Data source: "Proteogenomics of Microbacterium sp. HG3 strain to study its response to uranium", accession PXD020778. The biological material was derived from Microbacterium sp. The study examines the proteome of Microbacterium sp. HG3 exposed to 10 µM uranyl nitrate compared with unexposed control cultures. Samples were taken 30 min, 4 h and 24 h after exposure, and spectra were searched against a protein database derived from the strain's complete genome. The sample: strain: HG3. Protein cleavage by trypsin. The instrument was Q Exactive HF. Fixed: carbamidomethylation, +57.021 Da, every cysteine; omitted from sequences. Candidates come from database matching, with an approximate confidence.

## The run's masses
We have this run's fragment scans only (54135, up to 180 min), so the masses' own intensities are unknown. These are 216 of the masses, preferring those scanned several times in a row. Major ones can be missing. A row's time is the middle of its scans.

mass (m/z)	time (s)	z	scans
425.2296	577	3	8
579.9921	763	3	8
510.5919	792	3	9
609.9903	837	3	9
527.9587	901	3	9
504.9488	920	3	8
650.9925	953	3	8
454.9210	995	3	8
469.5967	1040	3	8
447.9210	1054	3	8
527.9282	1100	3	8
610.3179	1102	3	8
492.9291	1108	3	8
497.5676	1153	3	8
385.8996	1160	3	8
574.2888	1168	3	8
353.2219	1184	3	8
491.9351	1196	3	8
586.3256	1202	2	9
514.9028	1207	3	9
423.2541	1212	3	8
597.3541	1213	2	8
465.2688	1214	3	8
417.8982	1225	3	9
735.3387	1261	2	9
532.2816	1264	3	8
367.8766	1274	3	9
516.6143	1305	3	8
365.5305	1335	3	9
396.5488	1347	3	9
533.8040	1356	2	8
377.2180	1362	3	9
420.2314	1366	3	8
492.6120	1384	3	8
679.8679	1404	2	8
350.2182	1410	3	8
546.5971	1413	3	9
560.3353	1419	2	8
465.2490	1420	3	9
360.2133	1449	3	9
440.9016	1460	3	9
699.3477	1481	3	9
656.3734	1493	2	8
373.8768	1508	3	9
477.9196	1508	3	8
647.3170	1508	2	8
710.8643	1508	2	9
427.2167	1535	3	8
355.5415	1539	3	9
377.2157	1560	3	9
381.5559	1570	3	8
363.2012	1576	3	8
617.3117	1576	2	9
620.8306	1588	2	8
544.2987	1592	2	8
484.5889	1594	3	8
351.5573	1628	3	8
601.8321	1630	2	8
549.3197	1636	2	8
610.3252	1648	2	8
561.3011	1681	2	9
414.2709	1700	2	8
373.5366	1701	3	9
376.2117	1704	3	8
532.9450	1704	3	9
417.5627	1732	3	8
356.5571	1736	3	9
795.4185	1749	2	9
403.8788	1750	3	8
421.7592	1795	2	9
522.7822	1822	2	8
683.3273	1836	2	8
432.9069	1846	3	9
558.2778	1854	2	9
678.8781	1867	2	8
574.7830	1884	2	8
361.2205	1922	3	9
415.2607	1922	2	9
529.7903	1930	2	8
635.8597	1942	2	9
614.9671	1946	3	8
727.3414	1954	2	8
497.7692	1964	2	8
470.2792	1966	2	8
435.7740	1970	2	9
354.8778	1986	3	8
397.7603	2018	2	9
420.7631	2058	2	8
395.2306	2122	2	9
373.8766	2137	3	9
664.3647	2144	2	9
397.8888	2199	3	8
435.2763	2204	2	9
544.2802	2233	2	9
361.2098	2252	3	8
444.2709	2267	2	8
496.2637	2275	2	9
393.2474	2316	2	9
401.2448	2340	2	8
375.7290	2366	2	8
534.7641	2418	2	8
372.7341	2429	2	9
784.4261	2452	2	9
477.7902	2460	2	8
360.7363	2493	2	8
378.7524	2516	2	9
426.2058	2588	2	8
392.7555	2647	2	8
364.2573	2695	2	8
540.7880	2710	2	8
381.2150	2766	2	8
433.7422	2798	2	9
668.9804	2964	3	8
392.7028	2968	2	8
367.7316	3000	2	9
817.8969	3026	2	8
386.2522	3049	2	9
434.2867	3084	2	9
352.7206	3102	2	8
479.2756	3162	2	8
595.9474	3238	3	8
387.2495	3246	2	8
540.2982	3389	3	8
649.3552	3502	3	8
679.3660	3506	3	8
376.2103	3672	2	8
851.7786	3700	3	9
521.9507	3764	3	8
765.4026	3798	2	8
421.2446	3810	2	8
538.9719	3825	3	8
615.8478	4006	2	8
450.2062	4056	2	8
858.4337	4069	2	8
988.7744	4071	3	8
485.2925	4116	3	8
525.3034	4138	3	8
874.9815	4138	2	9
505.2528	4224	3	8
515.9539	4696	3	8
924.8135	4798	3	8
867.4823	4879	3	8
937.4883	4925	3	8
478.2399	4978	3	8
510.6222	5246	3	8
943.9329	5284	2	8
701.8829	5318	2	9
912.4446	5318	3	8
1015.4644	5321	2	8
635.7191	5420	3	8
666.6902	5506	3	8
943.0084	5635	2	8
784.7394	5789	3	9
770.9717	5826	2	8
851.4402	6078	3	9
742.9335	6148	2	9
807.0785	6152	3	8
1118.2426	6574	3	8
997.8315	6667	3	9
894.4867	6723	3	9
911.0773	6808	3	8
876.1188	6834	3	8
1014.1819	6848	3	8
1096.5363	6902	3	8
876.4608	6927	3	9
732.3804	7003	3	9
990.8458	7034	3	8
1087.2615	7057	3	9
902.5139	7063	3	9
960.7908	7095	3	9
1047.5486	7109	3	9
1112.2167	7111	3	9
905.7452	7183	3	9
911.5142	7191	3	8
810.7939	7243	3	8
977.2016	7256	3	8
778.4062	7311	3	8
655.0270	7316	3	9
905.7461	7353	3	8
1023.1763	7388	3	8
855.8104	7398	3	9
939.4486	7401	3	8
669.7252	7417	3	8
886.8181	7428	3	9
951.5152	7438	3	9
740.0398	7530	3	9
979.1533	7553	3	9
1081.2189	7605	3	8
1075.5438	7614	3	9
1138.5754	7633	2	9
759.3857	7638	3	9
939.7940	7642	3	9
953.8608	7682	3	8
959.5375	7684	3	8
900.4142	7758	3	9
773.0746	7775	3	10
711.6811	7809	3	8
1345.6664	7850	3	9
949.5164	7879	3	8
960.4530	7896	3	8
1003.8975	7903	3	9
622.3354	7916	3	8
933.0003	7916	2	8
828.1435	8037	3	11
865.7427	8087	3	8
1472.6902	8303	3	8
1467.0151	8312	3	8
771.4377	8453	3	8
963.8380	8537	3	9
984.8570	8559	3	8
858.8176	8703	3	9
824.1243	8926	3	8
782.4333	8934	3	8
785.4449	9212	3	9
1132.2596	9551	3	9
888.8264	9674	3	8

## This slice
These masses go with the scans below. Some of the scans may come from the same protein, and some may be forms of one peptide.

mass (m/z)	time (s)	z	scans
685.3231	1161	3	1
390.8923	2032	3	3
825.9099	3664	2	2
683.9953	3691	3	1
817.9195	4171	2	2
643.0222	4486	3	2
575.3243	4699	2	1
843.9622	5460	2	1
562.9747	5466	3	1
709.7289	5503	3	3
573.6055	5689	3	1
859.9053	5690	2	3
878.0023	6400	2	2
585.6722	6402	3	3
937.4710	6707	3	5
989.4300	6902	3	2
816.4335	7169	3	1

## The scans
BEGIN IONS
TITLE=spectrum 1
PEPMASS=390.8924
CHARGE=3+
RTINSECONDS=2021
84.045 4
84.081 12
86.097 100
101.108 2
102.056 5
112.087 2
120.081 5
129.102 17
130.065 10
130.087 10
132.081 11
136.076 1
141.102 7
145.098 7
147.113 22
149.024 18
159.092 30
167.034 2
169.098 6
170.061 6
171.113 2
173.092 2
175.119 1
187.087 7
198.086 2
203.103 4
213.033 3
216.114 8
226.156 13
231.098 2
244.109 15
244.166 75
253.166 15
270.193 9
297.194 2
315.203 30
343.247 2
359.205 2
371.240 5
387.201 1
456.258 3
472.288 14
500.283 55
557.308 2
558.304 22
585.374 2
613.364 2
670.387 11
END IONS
First choice: LRTELGWAPK - almost certain, 99%
Peaks accounted for: 84.045 [imm(E-H2O)], 84.081 [imm(K-NH3)], 86.097 [imm(L/I)], 101.108 [imm(K)], 102.056 [imm(E)], 112.087 [imm(R-NH3)], 129.102 [y1-H2O], 130.087 [y1-NH3], 141.102 [int AP-CO], 147.113 [y1], 159.092 [imm(W)], 169.098 [int AP], 171.113 [int LG], 203.103 [int TE-CO], 216.114 [int GW-CO], 226.156 [y2-H2O], 231.098 [int TE], 244.109 [int GW], 244.166 [y2], 253.166 [b2-NH3], 270.193 [b2], 297.194 [y3-H2O], 315.203 [y3], 343.247 [a3], 371.240 [b3], 387.201 [int RTE], 472.288 [a4], 500.283 [b4], 558.304 [y5], 585.374 [a5], 613.364 [b5], 670.387 [b6]

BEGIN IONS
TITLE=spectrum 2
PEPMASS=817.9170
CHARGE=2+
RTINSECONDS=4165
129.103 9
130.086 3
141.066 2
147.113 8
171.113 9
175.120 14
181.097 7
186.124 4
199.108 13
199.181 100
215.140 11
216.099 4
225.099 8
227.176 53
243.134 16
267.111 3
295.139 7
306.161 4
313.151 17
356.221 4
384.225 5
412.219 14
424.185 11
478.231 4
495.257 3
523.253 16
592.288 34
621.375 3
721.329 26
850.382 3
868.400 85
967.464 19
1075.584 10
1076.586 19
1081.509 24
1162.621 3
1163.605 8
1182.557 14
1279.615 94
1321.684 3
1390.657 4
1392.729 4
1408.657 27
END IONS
First choice: LIEPTNVFEGTQMR - almost certain, 99%
Protein: Histidine phosphatase family protein (MLI01_20630, A0A4Y4B5Z6, Microbacterium maritypicum)
Peaks accounted for: 171.113 [int PT-CO], 175.120 [y1], 181.097 [int PT-H2O], 199.108 [int PT], 199.181 [a2], 215.140 [int IE-CO], 216.099 [int TN], 227.176 [b2], 243.134 [int IE], 295.139 [int PTN-H2O], 306.161 [y2], 313.151 [int PTN], 356.221 [b3], 412.219 [int PTNV], 592.288 [y5], 721.329 [y6], 850.382 [y7-H2O], 868.400 [y7], 967.464 [y8], 1081.509 [y9], 1182.557 [y10], 1279.615 [y11], 1390.657 [y12-H2O], 1408.657 [y12]

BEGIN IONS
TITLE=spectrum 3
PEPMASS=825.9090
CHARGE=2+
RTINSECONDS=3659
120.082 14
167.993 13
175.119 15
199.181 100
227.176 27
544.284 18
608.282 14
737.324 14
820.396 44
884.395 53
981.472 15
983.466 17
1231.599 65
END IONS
Compared with scan 2, the neutral mass is about 15.98 Da heavier. The peaks in common include scan 2's b2 and y1. Moved by the same mass: that scan's y5 to 608.282, y6 to 737.324, y7 to 884.395, y8 to 983.466.
First choice: LIEPTNVFEGTQM(+15.99)R - highly likely, 90%
Protein: Histidine phosphatase family protein (MLI01_20630, A0A4Y4B5Z6, Microbacterium maritypicum)
Peaks accounted for: 120.082 [imm(F)], 175.119 [y1], 199.181 [a2], 227.176 [b2], 544.284 [y5-CH4SO], 608.282 [y5], 737.324 [y6], 820.396 [y7-CH4SO], 884.395 [y7], 983.466 [y8], 1231.599 [y11-CH4SO]

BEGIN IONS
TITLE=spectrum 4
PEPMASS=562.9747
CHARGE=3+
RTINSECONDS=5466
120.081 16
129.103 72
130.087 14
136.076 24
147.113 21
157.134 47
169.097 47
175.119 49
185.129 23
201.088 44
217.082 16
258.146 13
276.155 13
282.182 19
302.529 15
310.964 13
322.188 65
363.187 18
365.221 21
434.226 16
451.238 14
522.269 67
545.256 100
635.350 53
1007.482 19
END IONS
First choice: IAPALTIGDAELAEFR - almost certain, 99%
Peaks accounted for: 120.081 [imm(F)], 157.134 [a2], 169.097 [int AP], 175.119 [y1], 185.129 [b2], 201.088 [int AE], 282.182 [b3], 322.188 [y2], 522.269 [y4], 635.350 [y5], 1007.482 [y9]

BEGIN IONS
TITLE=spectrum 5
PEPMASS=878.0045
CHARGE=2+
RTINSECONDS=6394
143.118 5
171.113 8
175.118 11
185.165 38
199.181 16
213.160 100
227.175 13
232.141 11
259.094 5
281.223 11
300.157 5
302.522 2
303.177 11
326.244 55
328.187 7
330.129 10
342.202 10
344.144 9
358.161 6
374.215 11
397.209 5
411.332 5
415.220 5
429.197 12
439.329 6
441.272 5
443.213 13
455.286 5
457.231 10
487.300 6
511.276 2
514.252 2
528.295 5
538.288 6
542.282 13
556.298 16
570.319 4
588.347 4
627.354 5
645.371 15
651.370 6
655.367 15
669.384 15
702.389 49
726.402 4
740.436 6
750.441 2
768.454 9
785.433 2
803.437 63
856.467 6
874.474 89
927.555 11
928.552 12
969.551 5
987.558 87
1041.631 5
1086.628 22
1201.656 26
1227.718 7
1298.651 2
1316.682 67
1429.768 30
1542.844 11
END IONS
First choice: VLLIDDVLATGGTLAAGR - highly likely, 95%
Protein: Adenine phosphoribosyltransferase (apt, A0A4Y4B4T3, Microbacterium maritypicum)
Peaks accounted for: 175.118 [y1], 185.165 [a2], 199.181 [int LL-CO], 213.160 [b2], 227.175 [int LL], 232.141 [y2], 303.177 [y3], 326.244 [b3], 328.187 [int DVL], 330.129 [int DDV], 342.202 [int LID], 344.144 [int IDD], 374.215 [y4], 411.332 [a4], 439.329 [b4], 443.213 [int IDDV], 455.286 [int LLID], 457.231 [int LIDD], 487.300 [y5], 588.347 [y6], 627.354 [y7-H2O], 645.371 [y7], 651.370 [b6-H2O], 669.384 [b6], 702.389 [y8], 750.441 [b7-H2O], 768.454 [b7], 785.433 [y9-H2O], 803.437 [y9], 856.467 [y10-H2O], 874.474 [y10], 969.551 [y11-H2O], 987.558 [y11], 1086.628 [y12], 1201.656 [y13], 1316.682 [y14], 1429.768 [y15], 1542.844 [y16]

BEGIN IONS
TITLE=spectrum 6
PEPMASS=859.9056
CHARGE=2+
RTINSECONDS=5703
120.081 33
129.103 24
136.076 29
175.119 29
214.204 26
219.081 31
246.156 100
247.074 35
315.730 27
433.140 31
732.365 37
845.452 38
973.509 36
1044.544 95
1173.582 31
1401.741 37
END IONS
First choice: DMADLEAQLQAATDAR - almost certain, 99%
Peaks accounted for: 175.119 [y1], 219.081 [a2], 246.156 [y2], 247.074 [b2], 433.140 [b4], 732.365 [y7], 845.452 [y8], 973.509 [y9], 1044.544 [y10], 1173.582 [y11]

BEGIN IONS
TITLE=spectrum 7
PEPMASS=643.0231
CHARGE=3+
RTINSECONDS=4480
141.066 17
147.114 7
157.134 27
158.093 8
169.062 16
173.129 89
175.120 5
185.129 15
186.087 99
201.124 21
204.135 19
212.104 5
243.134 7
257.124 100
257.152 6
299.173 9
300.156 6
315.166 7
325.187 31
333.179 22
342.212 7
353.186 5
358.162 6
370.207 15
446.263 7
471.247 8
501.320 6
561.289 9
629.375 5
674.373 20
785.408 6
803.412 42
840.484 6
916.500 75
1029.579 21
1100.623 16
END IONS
First choice: TVIAVQVENEIGLLGDTR - highly likely, 85% / another sequence or form - less likely, 15%
Peaks accounted for: 158.093 [y1-NH3], 173.129 [a2], 175.120 [y1], 201.124 [b2], 299.173 [int AVQ], 300.156 [int EIG], 561.289 [y5], 674.373 [y6], 840.484 [b8]

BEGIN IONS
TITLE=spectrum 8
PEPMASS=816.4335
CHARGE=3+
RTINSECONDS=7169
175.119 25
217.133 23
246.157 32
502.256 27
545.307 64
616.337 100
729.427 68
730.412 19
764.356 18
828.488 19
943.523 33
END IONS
First choice: VTTEAIIEPFAGQFDVIAGIEAR - highly likely, 90%
Protein: Adenine phosphoribosyltransferase (apt, A0A4Y4B4T3, Microbacterium maritypicum)
Peaks accounted for: 175.119 [y1], 246.157 [y2], 502.256 [b5], 545.307 [y5], 616.337 [y6], 729.427 [y7], 828.488 [y8], 943.523 [y9]

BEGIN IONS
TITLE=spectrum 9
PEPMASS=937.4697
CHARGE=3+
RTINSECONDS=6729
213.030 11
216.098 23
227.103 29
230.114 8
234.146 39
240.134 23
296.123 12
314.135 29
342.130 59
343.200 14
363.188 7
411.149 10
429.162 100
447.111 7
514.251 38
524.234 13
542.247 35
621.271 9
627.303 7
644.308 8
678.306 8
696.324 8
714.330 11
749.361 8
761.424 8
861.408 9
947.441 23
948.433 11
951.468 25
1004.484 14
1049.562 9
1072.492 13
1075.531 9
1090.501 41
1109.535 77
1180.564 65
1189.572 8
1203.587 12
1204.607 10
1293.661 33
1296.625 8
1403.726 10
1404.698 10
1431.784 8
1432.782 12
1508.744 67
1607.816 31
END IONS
First choice: SPEDLTAFSAAIVSQLAGTTTKEEEKS - almost certain, 99%
Peaks accounted for: 216.098 [int SQ], 227.103 [int PE], 230.114 [int SAA], 234.146 [y2], 296.123 [b3-H2O], 314.135 [b3], 342.130 [int PED], 343.200 [int SAAI], 363.188 [y3], 411.149 [b4-H2O], 429.162 [b4], 514.251 [a5], 524.234 [b5-H2O], 542.247 [b5], 621.271 [y5], 627.303 [int PEDLTA], 696.324 [b7-H2O], 714.330 [b7], 749.361 [y6], 861.408 [b8], 948.433 [b9], 951.468 [y8], 1072.492 [b11-H2O], 1090.501 [b11], 1109.535 [y10], 1180.564 [y11], 1203.587 [b12], 1293.661 [y12], 1404.698 [y13-NH3], 1508.744 [y14], 1607.816 [y15]

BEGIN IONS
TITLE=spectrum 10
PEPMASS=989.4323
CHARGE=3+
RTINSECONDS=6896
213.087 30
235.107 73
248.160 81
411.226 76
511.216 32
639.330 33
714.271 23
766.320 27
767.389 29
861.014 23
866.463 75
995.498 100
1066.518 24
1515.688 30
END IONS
First choice: DFGNFANPDYYFGYDNAEVQDLYTK - highly likely, 90%
Peaks accounted for: 213.087 [int PD], 235.107 [a2], 248.160 [y2], 411.226 [y3], 639.330 [y5], 766.320 [b7], 767.389 [y6], 866.463 [y7], 995.498 [y8], 1515.688 [y13]

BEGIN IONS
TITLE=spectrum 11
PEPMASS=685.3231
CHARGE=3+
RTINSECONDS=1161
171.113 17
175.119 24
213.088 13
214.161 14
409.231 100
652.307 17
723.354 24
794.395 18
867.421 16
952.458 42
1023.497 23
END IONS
First choice: (+42.01)-STPTSASTQQASAAAQDPHR - highly likely, 90%
Peaks accounted for: 175.119 [y1], 213.088 [b2-H2O], 409.231 [y3], 723.354 [y6], 794.395 [y7], 952.458 [y9], 1023.497 [y10]

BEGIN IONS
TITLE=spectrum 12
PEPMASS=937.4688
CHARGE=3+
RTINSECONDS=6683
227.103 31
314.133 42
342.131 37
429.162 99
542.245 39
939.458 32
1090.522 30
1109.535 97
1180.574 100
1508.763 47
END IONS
Same precursor as scan 9. Shared peaks include scan 9's b3, b4, b5, b11, y10, y11 and y14.
First choice: SPEDLTAFSAAIVSQLAGTTTKEEEKS - highly likely, 90%
Peaks accounted for: 227.103 [int PE], 314.133 [b3], 342.131 [int PED], 429.162 [b4], 542.245 [b5], 1090.522 [b11], 1109.535 [y10], 1180.574 [y11], 1508.763 [y14]

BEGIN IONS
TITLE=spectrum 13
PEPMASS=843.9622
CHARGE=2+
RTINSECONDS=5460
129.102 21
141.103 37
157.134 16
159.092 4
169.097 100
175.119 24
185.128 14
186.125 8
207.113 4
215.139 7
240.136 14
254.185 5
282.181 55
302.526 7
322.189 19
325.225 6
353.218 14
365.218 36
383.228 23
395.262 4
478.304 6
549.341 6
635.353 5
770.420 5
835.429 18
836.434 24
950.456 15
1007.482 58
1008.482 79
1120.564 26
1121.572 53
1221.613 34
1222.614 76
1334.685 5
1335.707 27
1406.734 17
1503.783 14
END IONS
The same neutral mass as scan 4, in a different charge state and at about the same time. Recurring here: that scan's b2, b3, y1, y2, y5 and y9.
First choice: IAPALTIGDAELAEFR - highly likely, 90%
Peaks accounted for: 157.134 [a2], 175.119 [y1], 185.128 [b2], 240.136 [int APA], 254.185 [a3], 282.181 [b3], 322.189 [y2], 325.225 [a4], 353.218 [b4], 383.228 [int PALT], 549.341 [b6-H2O], 635.353 [y5], 835.429 [y7], 950.456 [y8], 1007.482 [y9], 1120.564 [y10], 1221.613 [y11], 1334.685 [y12]

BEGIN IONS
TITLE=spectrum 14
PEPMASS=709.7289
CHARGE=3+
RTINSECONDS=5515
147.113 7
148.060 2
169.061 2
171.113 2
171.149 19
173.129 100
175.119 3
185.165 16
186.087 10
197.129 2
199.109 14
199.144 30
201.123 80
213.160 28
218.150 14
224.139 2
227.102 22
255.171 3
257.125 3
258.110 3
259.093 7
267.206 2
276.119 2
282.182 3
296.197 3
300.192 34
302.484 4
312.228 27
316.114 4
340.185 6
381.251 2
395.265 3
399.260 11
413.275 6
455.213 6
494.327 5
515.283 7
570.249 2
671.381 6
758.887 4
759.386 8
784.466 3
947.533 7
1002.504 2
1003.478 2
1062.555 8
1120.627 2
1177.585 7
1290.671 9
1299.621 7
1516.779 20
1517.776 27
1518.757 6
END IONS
First choice: TVVVLVPELDDYLRPAEAK - almost certain, 99%
Peaks accounted for: 147.113 [y1], 171.149 [int VV-CO], 173.129 [a2], 185.165 [int VL-CO], 197.129 [int VP], 199.109 [int PE-CO], 199.144 [int VV], 201.123 [b2], 213.160 [int VL], 218.150 [y2], 227.102 [int PE], 282.182 [b3-H2O], 300.192 [b3], 312.228 [int VVL], 340.185 [int PEL], 381.251 [b4-H2O], 399.260 [b4], 455.213 [int PELD], 515.283 [y5], 671.381 [y6], 758.887 [y13²⁺], 784.466 [y7], 947.533 [y8], 1062.555 [y9], 1177.585 [y10], 1290.671 [y11]

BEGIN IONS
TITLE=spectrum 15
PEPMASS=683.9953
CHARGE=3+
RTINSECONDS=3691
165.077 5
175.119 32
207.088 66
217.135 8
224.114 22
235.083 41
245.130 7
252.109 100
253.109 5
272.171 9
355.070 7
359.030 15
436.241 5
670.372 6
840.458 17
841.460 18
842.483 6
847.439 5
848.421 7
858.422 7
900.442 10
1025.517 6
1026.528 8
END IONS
First choice: unknown

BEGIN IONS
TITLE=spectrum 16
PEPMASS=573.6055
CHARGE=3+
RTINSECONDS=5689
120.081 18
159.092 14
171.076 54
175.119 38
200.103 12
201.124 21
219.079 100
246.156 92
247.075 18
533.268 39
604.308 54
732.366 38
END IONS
The same neutral mass as scan 6, in a different charge state and at about the same time. Recurring here: scan 6's b2, y1, y2 and y7.
First choice: DMADLEAQLQAATDAR - highly likely, 90%
Peaks accounted for: 175.119 [y1], 200.103 [int AQ], 219.079 [a2], 246.156 [y2], 247.075 [b2], 533.268 [y5], 604.308 [y6], 732.366 [y7]

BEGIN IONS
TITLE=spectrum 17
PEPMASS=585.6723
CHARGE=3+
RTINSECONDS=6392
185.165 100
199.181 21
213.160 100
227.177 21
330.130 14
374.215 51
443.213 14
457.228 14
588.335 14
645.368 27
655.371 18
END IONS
The same neutral mass as scan 5, at another charge and at about the same time. The peaks in common include that scan's b2, y4, y6 and y7.
First choice: VLLIDDVLATGGTLAAGR - about even, 55% / another sequence or form - about even, 45%
Protein: Adenine phosphoribosyltransferase (apt, A0A4Y4B4T3, Microbacterium maritypicum), if the peptide is right
Peaks accounted for: 185.165 [a2], 199.181 [int LL-CO], 213.160 [b2], 227.177 [int LL], 330.130 [int DDV], 374.215 [y4], 443.213 [int IDDV], 457.228 [int LIDD], 588.335 [y6], 645.368 [y7]

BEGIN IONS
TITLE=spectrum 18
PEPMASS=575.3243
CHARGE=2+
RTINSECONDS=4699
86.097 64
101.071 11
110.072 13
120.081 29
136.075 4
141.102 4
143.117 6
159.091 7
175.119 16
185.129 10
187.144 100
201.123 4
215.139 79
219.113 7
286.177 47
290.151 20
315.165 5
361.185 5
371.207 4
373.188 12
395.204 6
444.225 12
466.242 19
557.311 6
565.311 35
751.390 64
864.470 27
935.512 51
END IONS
First choice: TLALWVAYGR - almost certain, 99%
Protein: Methyltransferase (NMQ05_15740, A0ACD4B4C9, Microbacterium maritypicum)
Peaks accounted for: 86.097 [imm(L/I)], 136.075 [imm(Y)], 159.091 [imm(W)], 175.119 [y1], 185.129 [int LA], 187.144 [a2], 215.139 [b2], 286.177 [b3], 371.207 [int ALW], 395.204 [y3], 466.242 [y4], 565.311 [y5], 751.390 [y6], 864.470 [y7], 935.512 [y8]

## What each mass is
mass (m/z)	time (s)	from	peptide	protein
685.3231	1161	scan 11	(+42.01)-STPTSASTQQASAAAQDPHR	-
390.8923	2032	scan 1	LRTELGWAPK	-
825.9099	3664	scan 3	LIEPTNVFEGTQM(+15.99)R	Histidine phosphatase family protein (A0A4Y4B5Z6)
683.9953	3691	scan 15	unlabelled	-
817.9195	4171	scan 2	LIEPTNVFEGTQMR	Histidine phosphatase family protein (A0A4Y4B5Z6)
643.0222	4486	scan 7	TVIAVQVENEIGLLGDTR	-
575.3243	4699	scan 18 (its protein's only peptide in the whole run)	TLALWVAYGR	Methyltransferase (A0ACD4B4C9) (rests on one peptide)
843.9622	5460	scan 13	IAPALTIGDAELAEFR	-
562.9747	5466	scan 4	IAPALTIGDAELAEFR	-
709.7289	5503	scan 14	TVVVLVPELDDYLRPAEAK	-
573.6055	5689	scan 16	DMADLEAQLQAATDAR	-
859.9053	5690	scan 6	DMADLEAQLQAATDAR	-
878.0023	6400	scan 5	VLLIDDVLATGGTLAAGR	apt
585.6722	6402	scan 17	VLLIDDVLATGGTLAAGR (uncertain)	apt, if the peptide is right
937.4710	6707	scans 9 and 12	SPEDLTAFSAAIVSQLAGTTTKEEEKS	-
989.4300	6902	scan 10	DFGNFANPDYYFGYDNAEVQDLYTK	-
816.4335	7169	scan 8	VTTEAIIEPFAGQFDVIAGIEAR	apt

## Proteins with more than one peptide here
- Scans 5 and 8: 2 peptides of Adenine phosphoribosyltransferase (apt, A0A4Y4B4T3, Microbacterium maritypicum). These scans cover residues 62-84 and 139-156 of its 194 residues. Scan 17 may belong here too.